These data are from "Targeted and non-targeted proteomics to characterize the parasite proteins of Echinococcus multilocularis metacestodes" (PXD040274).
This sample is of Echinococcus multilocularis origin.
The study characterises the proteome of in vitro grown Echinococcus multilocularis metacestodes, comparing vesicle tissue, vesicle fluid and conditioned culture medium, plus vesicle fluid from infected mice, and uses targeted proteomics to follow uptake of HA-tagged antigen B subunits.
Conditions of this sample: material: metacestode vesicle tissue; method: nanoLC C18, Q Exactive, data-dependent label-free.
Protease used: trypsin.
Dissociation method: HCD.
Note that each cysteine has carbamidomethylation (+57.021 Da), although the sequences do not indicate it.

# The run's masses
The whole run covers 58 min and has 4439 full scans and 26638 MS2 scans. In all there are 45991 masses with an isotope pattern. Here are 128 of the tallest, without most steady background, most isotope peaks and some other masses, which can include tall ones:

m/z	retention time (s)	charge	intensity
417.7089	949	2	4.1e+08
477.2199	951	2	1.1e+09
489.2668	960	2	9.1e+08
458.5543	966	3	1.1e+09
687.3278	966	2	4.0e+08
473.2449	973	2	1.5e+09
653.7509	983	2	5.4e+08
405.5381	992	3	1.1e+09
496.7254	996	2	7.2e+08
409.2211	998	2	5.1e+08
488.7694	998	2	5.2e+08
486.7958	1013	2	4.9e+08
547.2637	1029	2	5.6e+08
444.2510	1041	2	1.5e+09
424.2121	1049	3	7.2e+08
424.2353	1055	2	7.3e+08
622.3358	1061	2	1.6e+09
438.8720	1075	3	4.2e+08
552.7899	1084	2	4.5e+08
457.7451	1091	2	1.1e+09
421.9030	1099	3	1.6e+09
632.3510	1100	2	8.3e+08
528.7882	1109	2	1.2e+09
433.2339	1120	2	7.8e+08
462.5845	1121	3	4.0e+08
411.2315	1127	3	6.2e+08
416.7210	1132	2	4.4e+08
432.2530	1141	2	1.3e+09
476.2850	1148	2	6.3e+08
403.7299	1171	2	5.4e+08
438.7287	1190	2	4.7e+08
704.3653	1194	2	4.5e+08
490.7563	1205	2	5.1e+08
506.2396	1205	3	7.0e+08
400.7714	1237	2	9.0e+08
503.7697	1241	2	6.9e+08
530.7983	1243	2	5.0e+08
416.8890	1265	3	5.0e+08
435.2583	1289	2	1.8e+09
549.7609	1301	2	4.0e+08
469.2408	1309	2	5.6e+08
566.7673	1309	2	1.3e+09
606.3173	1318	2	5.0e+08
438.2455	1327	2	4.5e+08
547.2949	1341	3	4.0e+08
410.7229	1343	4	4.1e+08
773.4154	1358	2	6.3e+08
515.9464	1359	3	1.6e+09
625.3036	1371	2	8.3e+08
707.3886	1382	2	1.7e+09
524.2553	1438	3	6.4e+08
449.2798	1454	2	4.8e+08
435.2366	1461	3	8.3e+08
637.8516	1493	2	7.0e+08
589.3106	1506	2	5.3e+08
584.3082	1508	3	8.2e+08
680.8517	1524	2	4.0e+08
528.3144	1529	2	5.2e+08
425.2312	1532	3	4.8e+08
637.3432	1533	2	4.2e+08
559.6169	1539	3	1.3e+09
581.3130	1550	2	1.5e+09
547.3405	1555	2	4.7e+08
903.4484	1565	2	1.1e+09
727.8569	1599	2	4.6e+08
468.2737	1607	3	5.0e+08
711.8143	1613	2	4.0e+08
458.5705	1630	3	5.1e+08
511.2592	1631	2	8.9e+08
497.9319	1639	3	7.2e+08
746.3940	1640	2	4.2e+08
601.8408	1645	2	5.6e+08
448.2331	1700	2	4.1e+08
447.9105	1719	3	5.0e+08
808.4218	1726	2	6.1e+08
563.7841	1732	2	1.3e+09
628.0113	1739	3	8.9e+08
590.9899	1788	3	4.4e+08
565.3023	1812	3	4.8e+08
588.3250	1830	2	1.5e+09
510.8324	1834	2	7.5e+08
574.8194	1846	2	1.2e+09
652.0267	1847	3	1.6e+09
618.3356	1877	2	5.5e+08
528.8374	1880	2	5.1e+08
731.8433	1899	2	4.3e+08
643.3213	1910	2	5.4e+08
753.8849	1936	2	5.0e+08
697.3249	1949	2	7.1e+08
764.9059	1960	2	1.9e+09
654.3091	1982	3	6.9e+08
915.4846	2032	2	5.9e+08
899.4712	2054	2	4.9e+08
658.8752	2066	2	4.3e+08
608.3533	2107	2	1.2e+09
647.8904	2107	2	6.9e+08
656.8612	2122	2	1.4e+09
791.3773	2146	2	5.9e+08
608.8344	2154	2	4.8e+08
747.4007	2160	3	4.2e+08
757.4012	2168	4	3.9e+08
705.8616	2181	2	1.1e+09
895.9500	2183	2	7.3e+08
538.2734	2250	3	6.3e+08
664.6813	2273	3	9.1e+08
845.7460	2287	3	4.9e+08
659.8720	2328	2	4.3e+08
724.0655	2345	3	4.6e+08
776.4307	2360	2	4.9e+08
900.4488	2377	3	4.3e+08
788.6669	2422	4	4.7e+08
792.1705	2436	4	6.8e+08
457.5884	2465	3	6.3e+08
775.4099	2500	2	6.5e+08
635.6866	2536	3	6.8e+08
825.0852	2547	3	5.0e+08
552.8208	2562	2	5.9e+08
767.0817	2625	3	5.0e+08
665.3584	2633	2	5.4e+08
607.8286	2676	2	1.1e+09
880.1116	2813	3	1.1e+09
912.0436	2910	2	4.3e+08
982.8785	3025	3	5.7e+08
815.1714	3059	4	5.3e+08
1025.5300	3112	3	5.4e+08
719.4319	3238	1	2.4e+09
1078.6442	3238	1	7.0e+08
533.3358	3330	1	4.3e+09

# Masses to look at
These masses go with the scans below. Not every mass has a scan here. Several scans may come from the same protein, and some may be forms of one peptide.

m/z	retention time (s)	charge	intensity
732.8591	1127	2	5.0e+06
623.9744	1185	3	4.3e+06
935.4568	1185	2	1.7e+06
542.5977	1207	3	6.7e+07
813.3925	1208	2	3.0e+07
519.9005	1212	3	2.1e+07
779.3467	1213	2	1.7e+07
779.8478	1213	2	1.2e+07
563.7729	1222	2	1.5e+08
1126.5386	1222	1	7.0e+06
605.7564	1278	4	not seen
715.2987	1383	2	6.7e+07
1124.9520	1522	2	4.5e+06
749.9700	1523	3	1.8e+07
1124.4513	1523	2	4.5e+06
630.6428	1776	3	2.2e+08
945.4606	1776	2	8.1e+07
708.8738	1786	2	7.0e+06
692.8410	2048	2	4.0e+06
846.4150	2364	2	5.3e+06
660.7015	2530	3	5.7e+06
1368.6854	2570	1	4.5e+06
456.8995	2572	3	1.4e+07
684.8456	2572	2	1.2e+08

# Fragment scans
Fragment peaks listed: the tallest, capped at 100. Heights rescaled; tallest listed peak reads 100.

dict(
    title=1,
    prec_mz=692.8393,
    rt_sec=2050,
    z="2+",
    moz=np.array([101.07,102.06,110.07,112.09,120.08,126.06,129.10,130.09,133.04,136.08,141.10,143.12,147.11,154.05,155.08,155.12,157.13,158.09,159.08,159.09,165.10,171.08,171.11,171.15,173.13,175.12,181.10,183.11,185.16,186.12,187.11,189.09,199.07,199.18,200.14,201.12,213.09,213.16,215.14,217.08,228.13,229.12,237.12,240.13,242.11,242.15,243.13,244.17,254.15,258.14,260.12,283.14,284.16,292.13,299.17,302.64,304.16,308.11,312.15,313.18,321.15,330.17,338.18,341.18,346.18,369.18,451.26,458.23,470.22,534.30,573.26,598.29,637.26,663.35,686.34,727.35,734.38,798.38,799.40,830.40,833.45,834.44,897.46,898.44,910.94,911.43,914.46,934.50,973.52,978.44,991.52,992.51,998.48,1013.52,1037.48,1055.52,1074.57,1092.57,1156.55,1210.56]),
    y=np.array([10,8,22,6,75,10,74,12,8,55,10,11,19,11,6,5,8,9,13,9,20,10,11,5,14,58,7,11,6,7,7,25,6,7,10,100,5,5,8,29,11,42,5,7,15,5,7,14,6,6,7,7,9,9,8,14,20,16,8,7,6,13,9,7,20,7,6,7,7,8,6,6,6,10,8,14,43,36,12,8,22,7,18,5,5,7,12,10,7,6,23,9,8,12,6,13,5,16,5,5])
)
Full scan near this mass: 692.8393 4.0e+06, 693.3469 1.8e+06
Best match: DLTGTVAEM(+15.99)LYR 90%
Peaks accounted for: y1+ at 175.12, y2+ at 338.18, y3+ at 451.26, y4+ at 598.29, y5+ at 727.35, y6+ at 798.38, y7+ at 897.46, y8+ at 998.48, y9+ at 1055.52, y10+ at 1156.55, b2+ at 229.12, b3+ at 330.17, b11+ at 1210.56, y1-NH3+ at 158.09, y2-NH3+ at 321.15, y4-CH4SO+ at 534.30, y6-CH4SO+ at 734.38, y8-CH4SO+ at 934.50, y9-CH4SO+ at 991.52, y10-CH4SO+ at 1092.57, b3-H2O+ at 312.15, b4-H2O+ at 369.18, b5-H2O+ at 470.22, a2+ at 201.12, GTV-H2O internal at 240.13, TGT-H2O internal at 242.11, GTV internal at 258.14, TGT internal at 260.12, imm(E) at 102.06, imm(R-NH3) at 112.09, imm(Y) at 136.08

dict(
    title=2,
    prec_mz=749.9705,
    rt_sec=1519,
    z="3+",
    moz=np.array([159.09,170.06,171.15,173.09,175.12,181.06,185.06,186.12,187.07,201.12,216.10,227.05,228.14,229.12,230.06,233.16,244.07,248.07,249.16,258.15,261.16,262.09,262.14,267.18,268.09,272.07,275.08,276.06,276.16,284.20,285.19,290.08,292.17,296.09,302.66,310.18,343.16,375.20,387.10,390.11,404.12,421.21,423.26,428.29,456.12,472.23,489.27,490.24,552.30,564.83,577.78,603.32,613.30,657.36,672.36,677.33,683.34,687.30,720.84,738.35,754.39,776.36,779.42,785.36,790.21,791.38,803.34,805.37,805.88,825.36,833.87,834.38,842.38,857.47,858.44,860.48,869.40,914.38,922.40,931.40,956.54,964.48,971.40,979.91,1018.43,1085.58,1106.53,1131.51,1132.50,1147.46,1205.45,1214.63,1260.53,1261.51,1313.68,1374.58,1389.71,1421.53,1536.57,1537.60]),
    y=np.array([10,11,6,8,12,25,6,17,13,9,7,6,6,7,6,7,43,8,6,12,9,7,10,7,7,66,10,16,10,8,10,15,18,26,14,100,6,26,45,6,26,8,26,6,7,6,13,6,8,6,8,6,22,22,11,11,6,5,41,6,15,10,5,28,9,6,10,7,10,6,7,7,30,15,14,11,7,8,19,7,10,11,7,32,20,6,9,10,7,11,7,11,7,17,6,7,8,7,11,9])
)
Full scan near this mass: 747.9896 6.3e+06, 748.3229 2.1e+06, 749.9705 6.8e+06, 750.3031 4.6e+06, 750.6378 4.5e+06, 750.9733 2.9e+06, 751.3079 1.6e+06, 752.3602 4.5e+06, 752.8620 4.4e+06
Best match: ECDCNESQAREDAMEIYK 99%
Peaks accounted for: y2+ at 310.18, y3+ at 423.26, y4+ at 552.30, y5+ at 683.34, y6+ at 754.39, y7+ at 869.40, y9++ at 577.78, y10++ at 613.30, y11++ at 677.33, y12++ at 720.84, y13++ at 785.36, y14++ at 842.38, y15++ at 922.40, y16++ at 979.91, b2+ at 290.08, y2-H2O+ at 292.17, y13-H2O++ at 776.36, y14-NH3++ at 833.87, y16-NH3++ at 971.40, b2-H2O+ at 272.07, b3-H2O+ at 387.10, b6-H2O+ at 790.21, a2+ at 262.09, DCN internal at 390.11, CNE internal at 404.12

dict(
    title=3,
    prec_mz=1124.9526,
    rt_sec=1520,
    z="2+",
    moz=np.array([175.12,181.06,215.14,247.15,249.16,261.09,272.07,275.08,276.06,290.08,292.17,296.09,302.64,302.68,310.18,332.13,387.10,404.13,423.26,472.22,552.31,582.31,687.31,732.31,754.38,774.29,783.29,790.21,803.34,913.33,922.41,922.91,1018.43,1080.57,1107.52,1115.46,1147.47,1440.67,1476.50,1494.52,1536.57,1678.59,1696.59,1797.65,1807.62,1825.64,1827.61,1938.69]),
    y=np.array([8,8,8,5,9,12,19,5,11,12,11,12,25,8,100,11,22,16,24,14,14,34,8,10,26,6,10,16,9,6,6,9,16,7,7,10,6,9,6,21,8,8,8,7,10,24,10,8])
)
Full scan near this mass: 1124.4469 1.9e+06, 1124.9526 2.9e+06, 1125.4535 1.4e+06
Best match: ECDCNESQAREDAMEIYK at M+1 90%
Peaks accounted for: y2+ at 310.18, y3+ at 423.26, y4+ at 552.31, y6+ at 754.38, y12+ at 1440.67, y15++ at 922.41, b2+ at 290.08, b12+ at 1494.52, b13++ at 783.29, b14+ at 1696.59, b15+ at 1825.64, b15++ at 913.33, b16+ at 1938.69, y2-H2O+ at 292.17, b2-H2O+ at 272.07, b3-H2O+ at 387.10, b6-H2O+ at 790.21, b12-H2O+ at 1476.50, b13-H2O++ at 774.29, b14-H2O+ at 1678.59, b15-H2O+ at 1807.62, a15+ at 1797.65, precursor-H2O++ at 1115.46, ME internal at 261.09, CN internal at 275.08, CD internal at 276.06, AME internal at 332.13, CNE internal at 404.13, ARED internal at 472.22, y15++ isotope at 922.91

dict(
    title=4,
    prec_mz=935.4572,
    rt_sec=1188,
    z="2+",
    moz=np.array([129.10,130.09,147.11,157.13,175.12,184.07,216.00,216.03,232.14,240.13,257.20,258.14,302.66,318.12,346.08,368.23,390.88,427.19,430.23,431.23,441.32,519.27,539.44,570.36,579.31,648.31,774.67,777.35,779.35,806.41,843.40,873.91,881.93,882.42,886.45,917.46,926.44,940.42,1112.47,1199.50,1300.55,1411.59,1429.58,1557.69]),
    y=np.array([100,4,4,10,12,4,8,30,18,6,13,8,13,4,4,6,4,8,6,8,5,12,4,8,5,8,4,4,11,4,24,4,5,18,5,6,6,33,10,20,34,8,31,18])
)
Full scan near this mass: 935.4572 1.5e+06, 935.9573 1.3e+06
Best match: AIKKETSGDYEEALCR 99%
Peaks accounted for: y1+ at 175.12, y4+ at 519.27, y5+ at 648.31, y7+ at 940.42, y9+ at 1112.47, y10+ at 1199.50, y11+ at 1300.55, y13+ at 1557.69, y13++ at 779.35, y14++ at 843.40, b4+ at 441.32, b5+ at 570.36, y2-NH3+ at 318.12, y12-H2O+ at 1411.59, a2+ at 157.13, KE-H2O internal at 240.13, KK internal at 257.20, KE internal at 258.14

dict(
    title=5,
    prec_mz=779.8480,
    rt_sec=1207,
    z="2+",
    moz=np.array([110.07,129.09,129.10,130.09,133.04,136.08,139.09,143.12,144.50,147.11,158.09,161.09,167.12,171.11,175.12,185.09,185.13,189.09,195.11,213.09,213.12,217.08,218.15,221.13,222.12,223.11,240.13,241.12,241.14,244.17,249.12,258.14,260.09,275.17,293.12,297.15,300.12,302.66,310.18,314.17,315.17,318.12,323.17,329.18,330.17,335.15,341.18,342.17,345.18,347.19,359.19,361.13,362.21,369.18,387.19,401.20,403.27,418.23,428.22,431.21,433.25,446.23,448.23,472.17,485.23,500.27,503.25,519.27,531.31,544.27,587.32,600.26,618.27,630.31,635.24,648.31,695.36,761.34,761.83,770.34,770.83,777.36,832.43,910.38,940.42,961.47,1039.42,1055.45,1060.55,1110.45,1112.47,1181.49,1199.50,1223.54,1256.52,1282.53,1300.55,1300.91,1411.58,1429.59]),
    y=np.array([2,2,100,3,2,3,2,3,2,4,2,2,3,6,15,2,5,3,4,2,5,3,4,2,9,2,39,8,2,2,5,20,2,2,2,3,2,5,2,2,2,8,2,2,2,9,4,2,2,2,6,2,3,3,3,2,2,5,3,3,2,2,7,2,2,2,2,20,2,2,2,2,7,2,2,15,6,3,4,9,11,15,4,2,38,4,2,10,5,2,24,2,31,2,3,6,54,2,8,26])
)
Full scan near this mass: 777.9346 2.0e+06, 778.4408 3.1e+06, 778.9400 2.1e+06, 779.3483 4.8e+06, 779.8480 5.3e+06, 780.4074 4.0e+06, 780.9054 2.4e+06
Best match: KETSGDYEEALCR at M+1 99%
Peaks accounted for: y1+ at 175.12, y2+ at 335.15, y3+ at 448.23, y4+ at 519.27, y5+ at 648.31, y6+ at 777.36, y7+ at 940.42, y8+ at 1055.45, y9+ at 1112.47, y10+ at 1199.50, y11+ at 1300.55, y12+ at 1429.59, b2+ at 258.14, b3+ at 359.19, b4+ at 446.23, b5+ at 503.25, b6+ at 618.27, b8+ at 910.38, b9+ at 1039.42, b10+ at 1110.45, b11+ at 1223.54, y1-NH3+ at 158.09, y2-NH3+ at 318.12, y3-NH3+ at 431.21, y5-H2O+ at 630.31, y10-H2O+ at 1181.49, y11-H2O+ at 1282.53, y12-H2O+ at 1411.58, b2-H2O+ at 240.13, b2-NH3+ at 241.12, b3-H2O+ at 341.18, b3-NH3+ at 342.17, b4-H2O+ at 428.22, b5-H2O+ at 485.23, a4+ at 418.23, precursor-H2O++ at 770.34, precursor-NH3++ at 770.83, TS-CO internal at 161.09, AL internal at 185.13, TS internal at 189.09, SGD internal at 260.09, YE internal at 293.12, EAL internal at 314.17, TSGD internal at 361.13, imm(C(cam)) at 133.04, imm(Y) at 136.08

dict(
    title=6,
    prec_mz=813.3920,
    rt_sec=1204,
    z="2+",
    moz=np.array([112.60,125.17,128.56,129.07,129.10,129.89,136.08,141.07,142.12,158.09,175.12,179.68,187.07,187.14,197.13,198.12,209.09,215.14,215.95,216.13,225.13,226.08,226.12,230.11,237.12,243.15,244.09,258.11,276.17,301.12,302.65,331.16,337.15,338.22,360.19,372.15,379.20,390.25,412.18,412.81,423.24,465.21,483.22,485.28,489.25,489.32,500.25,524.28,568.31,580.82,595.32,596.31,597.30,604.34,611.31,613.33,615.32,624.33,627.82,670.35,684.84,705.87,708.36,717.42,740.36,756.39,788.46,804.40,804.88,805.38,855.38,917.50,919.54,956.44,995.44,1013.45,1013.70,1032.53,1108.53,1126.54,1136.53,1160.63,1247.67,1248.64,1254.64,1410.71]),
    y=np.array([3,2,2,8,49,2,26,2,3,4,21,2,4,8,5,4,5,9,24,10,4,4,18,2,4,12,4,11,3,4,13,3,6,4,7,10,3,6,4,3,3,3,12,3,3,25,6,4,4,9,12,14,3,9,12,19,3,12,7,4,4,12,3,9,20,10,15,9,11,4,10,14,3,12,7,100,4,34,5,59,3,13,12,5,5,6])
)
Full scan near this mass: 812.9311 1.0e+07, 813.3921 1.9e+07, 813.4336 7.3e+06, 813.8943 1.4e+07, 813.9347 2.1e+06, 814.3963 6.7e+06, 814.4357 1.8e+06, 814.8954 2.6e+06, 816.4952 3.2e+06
Best match: AGENKLGTDESTFTR 99%
Peaks accounted for: y1+ at 175.12, y2+ at 276.17, y3+ at 423.24, y4+ at 524.28, y5+ at 611.31, y6+ at 740.36, y7+ at 855.38, y8+ at 956.44, y9+ at 1013.45, y10+ at 1126.54, y11+ at 1254.64, y11++ at 627.82, y12++ at 684.84, b2+ at 129.07, b3+ at 258.11, b4+ at 372.15, b5+ at 500.25, b6+ at 613.33, b7+ at 670.35, y1-NH3+ at 158.09, y9-H2O+ at 995.44, y10-H2O+ at 1108.53, b5-NH3+ at 483.22, b6-H2O+ at 595.32, b6-NH3+ at 596.31, a3+ at 230.11, precursor-NH3++ at 804.88, GE internal at 187.07, EN-H2O internal at 226.08, NK internal at 243.15, EN internal at 244.09, GEN internal at 301.12, ENKL internal at 485.28
Likely interfering peptide: ITYSKDEALDVSKR [z=2] - b2+ at 215.14, y3+ at 390.25, y4+ at 489.32, y5+ at 604.34, y6+ at 717.42, y7+ at 788.46, y8+ at 917.50, y9+ at 1032.53, y10+ at 1160.63

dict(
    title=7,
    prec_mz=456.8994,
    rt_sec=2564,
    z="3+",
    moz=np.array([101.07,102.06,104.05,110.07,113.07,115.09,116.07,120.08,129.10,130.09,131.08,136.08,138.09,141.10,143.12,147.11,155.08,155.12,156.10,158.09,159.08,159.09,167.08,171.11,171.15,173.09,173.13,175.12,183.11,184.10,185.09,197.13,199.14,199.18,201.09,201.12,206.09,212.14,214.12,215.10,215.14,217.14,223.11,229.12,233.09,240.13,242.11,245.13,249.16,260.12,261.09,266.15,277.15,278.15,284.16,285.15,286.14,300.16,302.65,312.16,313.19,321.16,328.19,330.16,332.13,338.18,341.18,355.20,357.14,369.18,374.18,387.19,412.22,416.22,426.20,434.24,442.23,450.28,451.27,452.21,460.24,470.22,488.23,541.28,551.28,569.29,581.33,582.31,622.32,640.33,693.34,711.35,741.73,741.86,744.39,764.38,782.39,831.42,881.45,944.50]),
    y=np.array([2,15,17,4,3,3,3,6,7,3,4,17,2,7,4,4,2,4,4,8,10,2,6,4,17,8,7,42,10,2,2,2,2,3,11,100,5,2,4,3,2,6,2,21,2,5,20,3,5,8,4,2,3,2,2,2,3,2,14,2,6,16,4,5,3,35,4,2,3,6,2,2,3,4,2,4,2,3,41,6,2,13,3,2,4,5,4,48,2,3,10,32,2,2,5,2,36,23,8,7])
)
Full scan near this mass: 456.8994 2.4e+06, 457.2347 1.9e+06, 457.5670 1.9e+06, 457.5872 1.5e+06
Relative to scan 1, this peptide measures about 15.99 Da lighter. The peaks in common include that scan's b2+, b3+, y1+, y2+ and y3+. Moved by the same mass: scan 1's y4+ to 582.31, y5+ to 711.35, y6+ to 782.39, y7+ to 881.45.
Best match: DLTGTVAEMLYR 99%
Peaks accounted for: y1+ at 175.12, y2+ at 338.18, y3+ at 451.27, y4+ at 582.31, y5+ at 711.35, y6+ at 782.39, y7+ at 881.45, b2+ at 229.12, b3+ at 330.16, b4+ at 387.19, b5+ at 488.23, y1-NH3+ at 158.09, y2-NH3+ at 321.16, y3-NH3+ at 434.24, y5-H2O+ at 693.34, y6-H2O+ at 764.38, b3-H2O+ at 312.16, b4-H2O+ at 369.18, b5-H2O+ at 470.22, b6-H2O+ at 569.29, b7-H2O+ at 640.33, a2+ at 201.12, a5+ at 460.24, TG-CO internal at 131.08, VA-CO internal at 143.12, TG internal at 159.08, VA internal at 171.11, AE-CO internal at 173.09, LT-H2O internal at 197.13, AE internal at 201.09, LT internal at 215.14, ML-CO internal at 217.14, EM-CO internal at 233.09, TGT-H2O internal at 242.11, ML internal at 245.13, LY-CO internal at 249.16, TGT internal at 260.12, EM internal at 261.09, LY internal at 277.15, VAE internal at 300.16, AEM internal at 332.13, EML internal at 374.18, imm(E) at 102.06, imm(M) at 104.05, imm(Y) at 136.08
Likely interfering peptide: VVDLISYMFKR [z=3] - b2+ at 199.14, y3+ at 450.28, y4+ at 581.33, y5+ at 744.39, y6+ at 831.42, y7+ at 944.50

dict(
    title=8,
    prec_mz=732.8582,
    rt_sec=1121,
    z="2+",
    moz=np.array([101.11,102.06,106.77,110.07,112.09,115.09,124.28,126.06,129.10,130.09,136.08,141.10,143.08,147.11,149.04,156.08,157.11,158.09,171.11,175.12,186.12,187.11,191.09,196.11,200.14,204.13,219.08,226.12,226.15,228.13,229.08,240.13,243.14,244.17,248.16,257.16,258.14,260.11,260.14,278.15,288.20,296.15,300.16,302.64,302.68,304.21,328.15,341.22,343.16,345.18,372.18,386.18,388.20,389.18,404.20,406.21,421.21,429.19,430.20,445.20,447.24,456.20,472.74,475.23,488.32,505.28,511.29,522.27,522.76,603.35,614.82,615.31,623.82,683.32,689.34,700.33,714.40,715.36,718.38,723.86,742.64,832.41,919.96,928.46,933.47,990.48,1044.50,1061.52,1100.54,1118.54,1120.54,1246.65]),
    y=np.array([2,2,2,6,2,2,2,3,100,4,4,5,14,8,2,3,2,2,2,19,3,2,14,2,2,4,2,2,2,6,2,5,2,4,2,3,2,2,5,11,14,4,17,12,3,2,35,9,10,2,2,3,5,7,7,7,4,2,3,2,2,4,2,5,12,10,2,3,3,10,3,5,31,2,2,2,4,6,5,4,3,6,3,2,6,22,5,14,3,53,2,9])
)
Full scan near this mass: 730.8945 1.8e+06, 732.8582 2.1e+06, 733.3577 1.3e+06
Best match: SMKGAGTNDDSLIR 99%
Peaks accounted for: y1+ at 175.12, y2+ at 288.20, y4+ at 488.32, y5+ at 603.35, y6+ at 718.38, y7+ at 832.41, y8+ at 933.47, y9+ at 990.48, y10+ at 1061.52, y11+ at 1118.54, y12+ at 1246.65, y12++ at 623.82, y13++ at 689.34, b2+ at 219.08, b4+ at 404.20, b5+ at 475.23, y1-H2O+ at 157.11, y1-NH3+ at 158.09, y10-NH3+ at 1044.50, y10-NH3++ at 522.76, y11-H2O+ at 1100.54, y12-H2O++ at 614.82, y12-NH3++ at 615.31, b4-H2O+ at 386.18, a2+ at 191.09, a5+ at 447.24, precursor-H2O++ at 723.86, KGA internal at 257.16, MKGA internal at 388.20, imm(K) at 101.11, imm(R-NH3) at 112.09

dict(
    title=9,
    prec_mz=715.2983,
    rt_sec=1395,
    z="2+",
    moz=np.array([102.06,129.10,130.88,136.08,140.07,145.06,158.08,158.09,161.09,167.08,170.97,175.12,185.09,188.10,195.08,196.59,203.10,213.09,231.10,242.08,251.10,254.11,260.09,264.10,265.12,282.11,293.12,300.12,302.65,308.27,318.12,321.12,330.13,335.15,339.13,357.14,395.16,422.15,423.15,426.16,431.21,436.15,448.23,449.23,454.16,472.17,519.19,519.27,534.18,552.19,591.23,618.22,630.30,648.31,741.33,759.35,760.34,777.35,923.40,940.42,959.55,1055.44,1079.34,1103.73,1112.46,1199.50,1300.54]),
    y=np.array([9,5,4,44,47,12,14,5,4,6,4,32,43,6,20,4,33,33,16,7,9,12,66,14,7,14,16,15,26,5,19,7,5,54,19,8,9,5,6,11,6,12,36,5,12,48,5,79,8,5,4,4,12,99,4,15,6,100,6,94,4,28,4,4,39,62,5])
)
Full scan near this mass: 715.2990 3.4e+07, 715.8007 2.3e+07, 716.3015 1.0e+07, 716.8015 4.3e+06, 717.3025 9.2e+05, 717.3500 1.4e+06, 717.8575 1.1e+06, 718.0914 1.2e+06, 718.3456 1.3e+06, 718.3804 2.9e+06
Relative to scan 4, the neutral mass is about 440.32 Da lighter. The peaks in common include scan 4's y1+, y4+, y5+, y7+, y9+, y10+ and y11+.
Best match: ETSGDYEEALCR 99%
Peaks accounted for: y1+ at 175.12, y2+ at 335.15, y3+ at 448.23, y4+ at 519.27, y5+ at 648.31, y6+ at 777.35, y7+ at 940.42, y8+ at 1055.44, y9+ at 1112.46, y10+ at 1199.50, y11+ at 1300.54, b2+ at 231.10, y1-NH3+ at 158.09, y3-NH3+ at 431.21, y5-H2O+ at 630.30, y6-H2O+ at 759.35, y7-NH3+ at 923.40, b2-H2O+ at 213.09, b3-H2O+ at 300.12, b4-H2O+ at 357.14, b5-H2O+ at 472.17, a1+ at 102.06, a2+ at 203.10, SG internal at 145.06, SGD-H2O internal at 242.08, SGD internal at 260.09, YE-CO internal at 265.12, YE internal at 293.12, EEA internal at 330.13, YEE internal at 422.15, SGDY internal at 423.15, imm(Y) at 136.08

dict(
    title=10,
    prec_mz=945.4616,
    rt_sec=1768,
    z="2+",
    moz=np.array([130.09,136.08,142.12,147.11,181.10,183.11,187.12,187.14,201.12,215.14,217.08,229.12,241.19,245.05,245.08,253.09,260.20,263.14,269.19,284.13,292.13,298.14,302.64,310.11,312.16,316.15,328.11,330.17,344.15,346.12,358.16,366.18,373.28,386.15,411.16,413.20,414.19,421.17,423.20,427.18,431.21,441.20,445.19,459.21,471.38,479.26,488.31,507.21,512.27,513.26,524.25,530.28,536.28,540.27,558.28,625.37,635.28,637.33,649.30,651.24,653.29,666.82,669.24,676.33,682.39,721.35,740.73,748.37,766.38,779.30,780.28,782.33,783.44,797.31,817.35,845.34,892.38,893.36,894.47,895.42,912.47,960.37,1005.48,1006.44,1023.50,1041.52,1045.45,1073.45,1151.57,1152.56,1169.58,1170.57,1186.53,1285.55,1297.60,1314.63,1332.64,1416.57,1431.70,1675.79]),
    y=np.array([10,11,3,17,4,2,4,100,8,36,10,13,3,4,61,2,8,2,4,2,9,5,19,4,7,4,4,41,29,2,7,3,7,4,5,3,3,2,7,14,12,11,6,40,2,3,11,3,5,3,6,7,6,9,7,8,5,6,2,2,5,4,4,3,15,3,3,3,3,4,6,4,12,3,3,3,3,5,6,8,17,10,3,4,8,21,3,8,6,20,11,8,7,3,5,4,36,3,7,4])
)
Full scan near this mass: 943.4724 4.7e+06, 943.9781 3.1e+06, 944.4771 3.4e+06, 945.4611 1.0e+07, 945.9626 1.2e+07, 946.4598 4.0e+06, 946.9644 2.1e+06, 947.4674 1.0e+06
Best match: TIDEVYQEETGHDLIK 99%
Peaks accounted for: y1+ at 147.11, y2+ at 260.20, y3+ at 373.28, y4+ at 488.31, y5+ at 625.37, y6+ at 682.39, y7+ at 783.44, y8+ at 912.47, y9+ at 1041.52, y10+ at 1169.58, y11+ at 1332.64, y11++ at 666.82, y12+ at 1431.70, y14+ at 1675.79, b2+ at 215.14, b3+ at 330.17, b4+ at 459.21, b5+ at 558.28, b6+ at 721.35, y1-NH3+ at 130.09, y8-H2O+ at 894.47, y9-H2O+ at 1023.50, y10-H2O+ at 1151.57, y10-NH3+ at 1152.56, y11-H2O+ at 1314.63, b3-H2O+ at 312.16, b4-H2O+ at 441.20, a2+ at 187.14, a4+ at 431.21, a5+ at 530.28, ID-CO internal at 201.12, DE-CO internal at 217.08, ID internal at 229.12, DE internal at 245.08, HD internal at 253.09, VY internal at 263.14, YQ internal at 292.13, GHD internal at 310.11, DEV internal at 344.15, IDE internal at 358.16, HDL internal at 366.18, TGHD internal at 411.16, YQE internal at 421.17, GHDL internal at 423.20, HDLI internal at 479.26, DEVY internal at 507.21, imm(Y) at 136.08

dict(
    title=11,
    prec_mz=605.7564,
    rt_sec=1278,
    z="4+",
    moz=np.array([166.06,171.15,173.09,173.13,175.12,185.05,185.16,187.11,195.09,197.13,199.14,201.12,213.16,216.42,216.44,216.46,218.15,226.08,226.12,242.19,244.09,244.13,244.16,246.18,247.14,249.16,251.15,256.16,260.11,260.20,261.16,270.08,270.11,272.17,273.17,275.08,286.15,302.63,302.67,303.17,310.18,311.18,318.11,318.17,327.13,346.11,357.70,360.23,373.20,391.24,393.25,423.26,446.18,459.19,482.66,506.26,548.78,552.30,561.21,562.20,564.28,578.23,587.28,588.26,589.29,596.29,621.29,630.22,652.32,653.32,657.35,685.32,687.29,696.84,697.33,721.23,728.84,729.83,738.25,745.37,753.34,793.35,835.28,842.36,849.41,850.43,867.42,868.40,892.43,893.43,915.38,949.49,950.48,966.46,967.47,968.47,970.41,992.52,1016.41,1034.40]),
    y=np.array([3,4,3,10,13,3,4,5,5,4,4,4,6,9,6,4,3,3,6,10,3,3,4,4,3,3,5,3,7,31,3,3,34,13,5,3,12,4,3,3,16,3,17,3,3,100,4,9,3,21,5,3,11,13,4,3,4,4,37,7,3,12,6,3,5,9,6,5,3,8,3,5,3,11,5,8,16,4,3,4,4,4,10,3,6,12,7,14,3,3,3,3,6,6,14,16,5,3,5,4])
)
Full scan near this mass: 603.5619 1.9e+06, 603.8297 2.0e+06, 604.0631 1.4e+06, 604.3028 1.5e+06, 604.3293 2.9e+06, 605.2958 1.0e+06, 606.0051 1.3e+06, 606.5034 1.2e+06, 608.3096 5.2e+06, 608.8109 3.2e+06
Compared with scan 2, this peptide measures about 172.11 Da heavier. Recurring here: scan 2's y2+, y3+ and y4+.
Best match: RECDCNESQAREDAM(+15.99)EIYK 99%
Peaks accounted for: y2+ at 310.18, y3+ at 423.26, y4+ at 552.30, y10++ at 621.29, y11++ at 685.32, y12++ at 728.84, y13++ at 793.35, b2+ at 286.15, b3+ at 446.18, b4+ at 561.21, b5+ at 721.23, b6+ at 835.28, b7++ at 482.66, y6-NH3+ at 753.34, y11-CH4SO++ at 653.32

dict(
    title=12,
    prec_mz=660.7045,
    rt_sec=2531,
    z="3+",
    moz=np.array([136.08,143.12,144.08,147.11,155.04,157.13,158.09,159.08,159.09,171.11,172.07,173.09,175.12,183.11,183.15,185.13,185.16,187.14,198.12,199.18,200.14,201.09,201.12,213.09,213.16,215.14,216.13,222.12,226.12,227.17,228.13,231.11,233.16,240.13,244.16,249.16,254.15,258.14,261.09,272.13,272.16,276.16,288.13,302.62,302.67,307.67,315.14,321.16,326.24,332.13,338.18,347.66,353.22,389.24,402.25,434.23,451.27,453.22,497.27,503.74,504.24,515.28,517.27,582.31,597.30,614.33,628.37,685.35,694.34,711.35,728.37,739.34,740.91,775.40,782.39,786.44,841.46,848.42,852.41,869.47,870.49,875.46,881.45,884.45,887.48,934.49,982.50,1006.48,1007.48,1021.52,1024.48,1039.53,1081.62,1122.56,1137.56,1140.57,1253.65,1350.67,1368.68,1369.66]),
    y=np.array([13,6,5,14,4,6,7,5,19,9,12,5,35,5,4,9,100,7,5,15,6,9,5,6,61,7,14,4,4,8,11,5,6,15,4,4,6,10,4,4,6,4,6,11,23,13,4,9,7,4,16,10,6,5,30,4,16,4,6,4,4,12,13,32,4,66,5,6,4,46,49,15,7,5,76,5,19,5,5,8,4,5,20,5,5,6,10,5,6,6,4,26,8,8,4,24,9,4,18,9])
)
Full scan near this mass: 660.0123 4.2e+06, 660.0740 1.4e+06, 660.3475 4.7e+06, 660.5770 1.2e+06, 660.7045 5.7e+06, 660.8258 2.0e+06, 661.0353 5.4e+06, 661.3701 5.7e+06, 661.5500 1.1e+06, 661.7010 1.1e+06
Against scan 7, this peptide measures about 611.42 Da heavier. Recurring here: scan 7's y1+, y2+, y3+, y4+, y5+, y6+ and y7+.
Best match: IVLASKDLTGTVAEMLYR 90%
Peaks accounted for: y1+ at 175.12, y2+ at 338.18, y3+ at 451.27, y4+ at 582.31, y5+ at 711.35, y6+ at 782.39, y7+ at 881.45, y8+ at 982.50, y9+ at 1039.53, y10+ at 1140.57, y11+ at 1253.65, y12+ at 1368.68, b2+ at 213.16, b3+ at 326.24, y1-NH3+ at 158.09, y2-NH3+ at 321.16, y5-NH3++ at 347.66, y9-H2O+ at 1021.52, y10-H2O+ at 1122.56, y12-H2O+ at 1350.67, y16-H2O++ at 875.46, b11-H2O+ at 1081.62, a2+ at 185.16, VA-CO internal at 143.12, LA-CO internal at 157.13, AS internal at 159.08, VA internal at 171.11, AE-CO internal at 173.09, TV-H2O internal at 183.11, LA internal at 185.13, LT-CO internal at 187.14, SK-H2O internal at 198.12, AE internal at 201.09, TV internal at 201.12, LT internal at 215.14, SK internal at 216.13, GTV-H2O internal at 240.13, LAS-H2O internal at 254.15, GTV internal at 258.14, EM internal at 261.09, LAS internal at 272.16, AEM internal at 332.13, imm(Y) at 136.08

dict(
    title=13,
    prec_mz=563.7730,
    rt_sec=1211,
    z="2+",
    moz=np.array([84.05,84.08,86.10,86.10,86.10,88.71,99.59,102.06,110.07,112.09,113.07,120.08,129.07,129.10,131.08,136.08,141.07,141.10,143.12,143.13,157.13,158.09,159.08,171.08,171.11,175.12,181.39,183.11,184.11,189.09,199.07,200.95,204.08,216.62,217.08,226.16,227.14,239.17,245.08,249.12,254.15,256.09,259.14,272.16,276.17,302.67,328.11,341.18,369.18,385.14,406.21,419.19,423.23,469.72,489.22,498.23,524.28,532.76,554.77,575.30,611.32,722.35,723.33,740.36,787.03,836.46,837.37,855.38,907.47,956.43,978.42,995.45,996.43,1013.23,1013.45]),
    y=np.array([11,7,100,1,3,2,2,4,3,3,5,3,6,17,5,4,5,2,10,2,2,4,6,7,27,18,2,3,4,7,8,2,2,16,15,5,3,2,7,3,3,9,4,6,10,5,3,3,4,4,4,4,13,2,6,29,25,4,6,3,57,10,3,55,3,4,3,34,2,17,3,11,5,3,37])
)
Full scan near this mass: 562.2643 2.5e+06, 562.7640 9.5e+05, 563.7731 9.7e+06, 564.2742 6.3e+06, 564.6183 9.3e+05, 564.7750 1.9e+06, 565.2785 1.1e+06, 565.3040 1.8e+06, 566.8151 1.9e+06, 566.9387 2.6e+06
Against scan 6, this peptide measures about 499.24 Da lighter. Shared peaks include that scan's y2+, y3+, y4+, y5+, y6+, y7+, y8+ and y9+. Moved by the same mass: that scan's b7+ to 171.11 (b2+ here).
Best match: LGTDESTFTR 99%
Peaks accounted for: y1+ at 175.12, y2+ at 276.17, y3+ at 423.23, y4+ at 524.28, y5+ at 611.32, y6+ at 740.36, y7+ at 855.38, y8+ at 956.43, y9+ at 1013.45, b2+ at 171.11, b3+ at 272.16, y1-NH3+ at 158.09, y2-NH3+ at 259.14, y3-NH3+ at 406.21, y6-H2O+ at 722.35, y6-NH3+ at 723.33, y7-H2O+ at 837.37, y7-H2O++ at 419.19, y8-H2O++ at 469.72, y9-H2O+ at 995.45, y9-NH3+ at 996.43, b3-H2O+ at 254.15, b4-H2O+ at 369.18, a2+ at 143.12, precursor-H2O++ at 554.77, GT-CO internal at 131.08, GT-H2O internal at 141.07, GT internal at 159.08, ST-H2O internal at 171.08, ST internal at 189.09, TD-H2O internal at 199.07, TD internal at 217.08, DE internal at 245.08, TF internal at 249.12, imm(E-H2O) at 84.05, imm(L/I) at 86.10, imm(E) at 102.06, imm(R-NH3) at 112.09, imm(F) at 120.08

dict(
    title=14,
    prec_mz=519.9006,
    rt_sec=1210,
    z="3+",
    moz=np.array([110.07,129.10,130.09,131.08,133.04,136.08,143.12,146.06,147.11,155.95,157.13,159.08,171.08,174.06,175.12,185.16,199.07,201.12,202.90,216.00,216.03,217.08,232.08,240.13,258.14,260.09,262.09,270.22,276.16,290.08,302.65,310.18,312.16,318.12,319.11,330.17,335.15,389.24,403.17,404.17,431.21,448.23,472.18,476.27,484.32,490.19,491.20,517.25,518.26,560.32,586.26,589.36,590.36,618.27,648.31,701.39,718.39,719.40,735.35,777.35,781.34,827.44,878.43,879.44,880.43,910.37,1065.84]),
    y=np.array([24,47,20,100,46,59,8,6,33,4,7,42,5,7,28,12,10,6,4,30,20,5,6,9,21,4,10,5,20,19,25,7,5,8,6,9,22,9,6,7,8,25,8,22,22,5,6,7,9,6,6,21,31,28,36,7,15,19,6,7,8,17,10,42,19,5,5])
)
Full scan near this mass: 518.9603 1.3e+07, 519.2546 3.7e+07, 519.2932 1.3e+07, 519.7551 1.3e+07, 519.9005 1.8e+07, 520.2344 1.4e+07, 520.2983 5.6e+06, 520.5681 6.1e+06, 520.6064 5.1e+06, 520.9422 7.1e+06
Against scan 9, the neutral mass is about 128.10 Da heavier. The peaks in common include that scan's y1+, y2+, y3+, y5+ and y6+.
Best match: KETSGDYEEALCR 99%
Peaks accounted for: y1+ at 175.12, y2+ at 335.15, y3+ at 448.23, y5+ at 648.31, y6+ at 777.35, b2+ at 258.14, b6+ at 618.27, b7+ at 781.34, b8+ at 910.37, y2-NH3+ at 318.12, y3-NH3+ at 431.21, b2-H2O+ at 240.13, SGD internal at 260.09, imm(C(cam)) at 133.04, imm(Y) at 136.08
Likely interfering peptide: SACELSIEK [z=2] - y1+ at 147.11, b2+ at 159.08, y2+ at 276.16, b3+ at 319.11, y3+ at 389.24, y4+ at 476.27, y5+ at 589.36, y6+ at 718.39, y7+ at 878.43

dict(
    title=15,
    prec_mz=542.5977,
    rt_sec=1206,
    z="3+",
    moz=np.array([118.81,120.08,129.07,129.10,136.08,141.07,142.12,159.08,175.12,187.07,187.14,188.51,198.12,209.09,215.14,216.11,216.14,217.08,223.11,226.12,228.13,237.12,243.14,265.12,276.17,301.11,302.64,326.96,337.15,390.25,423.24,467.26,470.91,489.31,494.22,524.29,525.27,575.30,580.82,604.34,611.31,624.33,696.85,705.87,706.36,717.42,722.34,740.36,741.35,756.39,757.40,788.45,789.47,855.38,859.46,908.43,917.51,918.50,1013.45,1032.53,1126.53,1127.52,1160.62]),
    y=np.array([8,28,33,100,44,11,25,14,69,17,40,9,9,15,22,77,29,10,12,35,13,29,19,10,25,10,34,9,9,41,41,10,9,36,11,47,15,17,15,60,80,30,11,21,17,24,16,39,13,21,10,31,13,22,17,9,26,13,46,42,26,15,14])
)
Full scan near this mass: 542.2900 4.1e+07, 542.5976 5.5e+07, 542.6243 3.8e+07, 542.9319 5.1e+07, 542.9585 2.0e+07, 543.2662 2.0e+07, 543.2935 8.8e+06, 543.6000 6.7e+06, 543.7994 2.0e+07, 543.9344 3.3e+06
Same neutral mass as scan 6, in a different charge state and at about the same time. Recurring here: that scan's y2+, y3+, y4+, y5+, y6+, y7+, y9+ and y10+.
Best match: AGENKLGTDESTFTR 99%
Peaks accounted for: y1+ at 175.12, y2+ at 276.17, y3+ at 423.24, y4+ at 524.29, y5+ at 611.31, y6+ at 740.36, y7+ at 855.38, y9+ at 1013.45, y10+ at 1126.53, b2+ at 129.07, y6-H2O+ at 722.34, GEN internal at 301.11, imm(F) at 120.08
Likely interfering peptide: ITYSKDEALDVSKR [z=3] - b2+ at 215.14, y3+ at 390.25, y4+ at 489.31, y5+ at 604.34, y6+ at 717.42, y8+ at 917.51, y9+ at 1032.53, y10+ at 1160.62

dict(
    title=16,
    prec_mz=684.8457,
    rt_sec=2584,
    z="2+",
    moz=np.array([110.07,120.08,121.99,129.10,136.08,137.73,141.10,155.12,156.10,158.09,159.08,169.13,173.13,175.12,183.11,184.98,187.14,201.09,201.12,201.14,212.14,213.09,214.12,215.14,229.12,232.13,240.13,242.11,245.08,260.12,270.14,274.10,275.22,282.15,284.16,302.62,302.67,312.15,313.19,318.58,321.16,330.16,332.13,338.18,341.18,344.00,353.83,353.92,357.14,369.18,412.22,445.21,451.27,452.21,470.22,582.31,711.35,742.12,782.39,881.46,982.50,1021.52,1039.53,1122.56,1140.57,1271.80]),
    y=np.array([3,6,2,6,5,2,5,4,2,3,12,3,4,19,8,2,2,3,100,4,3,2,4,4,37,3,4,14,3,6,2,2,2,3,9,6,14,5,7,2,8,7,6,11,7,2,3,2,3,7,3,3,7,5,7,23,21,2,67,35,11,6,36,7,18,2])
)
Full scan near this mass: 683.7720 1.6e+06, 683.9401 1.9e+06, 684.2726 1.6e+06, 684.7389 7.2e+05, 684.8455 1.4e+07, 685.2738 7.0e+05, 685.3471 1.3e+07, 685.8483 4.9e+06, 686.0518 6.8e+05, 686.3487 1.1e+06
The same neutral mass as scan 7, in a different charge state and at about the same time. Recurring here: that scan's b3+, y1+, y2+, y3+, y4+, y5+, y6+ and y7+.
Best match: DLTGTVAEMLYR 99%
Peaks accounted for: y1+ at 175.12, y2+ at 338.18, y3+ at 451.27, y4+ at 582.31, y5+ at 711.35, y6+ at 782.39, y7+ at 881.46, y8+ at 982.50, y9+ at 1039.53, y10+ at 1140.57, b2+ at 229.12, b3+ at 330.16, y1-NH3+ at 158.09, y2-NH3+ at 321.16, y9-H2O+ at 1021.52, y10-H2O+ at 1122.56, b3-H2O+ at 312.15, b4-H2O+ at 369.18, b5-H2O+ at 470.22, a2+ at 201.12, TG internal at 159.08, LT-CO internal at 187.14, LT internal at 215.14, TGT-H2O internal at 242.11, TGT internal at 260.12, AEM internal at 332.13, AEML internal at 445.21, imm(Y) at 136.08

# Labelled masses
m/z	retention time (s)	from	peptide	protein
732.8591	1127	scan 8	SMKGAGTNDDSLIR	Annexin (A0A087W1V1)
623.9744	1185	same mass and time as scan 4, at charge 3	AIKKETSGDYEEALCR	Annexin (A0A087W1V1)
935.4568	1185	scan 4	AIKKETSGDYEEALCR	Annexin (A0A087W1V1)
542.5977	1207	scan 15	AGENKLGTDESTFTR	Annexin (A0A087W1V1)
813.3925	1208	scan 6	AGENKLGTDESTFTR	Annexin (A0A087W1V1)
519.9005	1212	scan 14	KETSGDYEEALCR	Annexin (A0A087W1V1)
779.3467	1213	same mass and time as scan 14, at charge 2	KETSGDYEEALCR	Annexin (A0A087W1V1)
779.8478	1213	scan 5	KETSGDYEEALCR at M+1	Annexin (A0A087W1V1)
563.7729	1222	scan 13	LGTDESTFTR	Annexin (A0A087W1V1)
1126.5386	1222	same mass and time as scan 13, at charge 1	LGTDESTFTR	Annexin (A0A087W1V1)
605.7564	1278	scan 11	RECDCNESQAREDAM(+15.99)EIYK	Annexin (A0A087W1V1)
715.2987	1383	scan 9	ETSGDYEEALCR	Annexin (A0A087W1V1)
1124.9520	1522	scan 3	ECDCNESQAREDAMEIYK at M+1	Annexin (A0A087W1V1)
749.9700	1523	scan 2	ECDCNESQAREDAMEIYK	Annexin (A0A087W1V1)
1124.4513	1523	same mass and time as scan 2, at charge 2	ECDCNESQAREDAMEIYK	Annexin (A0A087W1V1)
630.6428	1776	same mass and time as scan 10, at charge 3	TIDEVYQEETGHDLIK	Annexin (A0A087W1V1)
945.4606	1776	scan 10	TIDEVYQEETGHDLIK	Annexin (A0A087W1V1)
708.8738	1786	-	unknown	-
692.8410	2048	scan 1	DLTGTVAEM(+15.99)LYR	Annexin (A0A087W1V1)
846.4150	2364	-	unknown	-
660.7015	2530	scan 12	IVLASKDLTGTVAEMLYR	Annexin (A0A087W1V1)
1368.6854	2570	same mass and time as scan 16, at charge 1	DLTGTVAEMLYR	Annexin (A0A087W1V1)
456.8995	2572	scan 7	DLTGTVAEMLYR	Annexin (A0A087W1V1)
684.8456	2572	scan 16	DLTGTVAEMLYR	Annexin (A0A087W1V1)

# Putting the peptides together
- Scans 1, 2, 3, 4, 5, 6, 7, 8, 9, 10, 11, 12, 13, 14, 15 and 16: 11 peptides of Annexin (EmuJ_000243600, A0A087W1V1). These scans cover residues 156-189 and 201-264 of its 310 residues.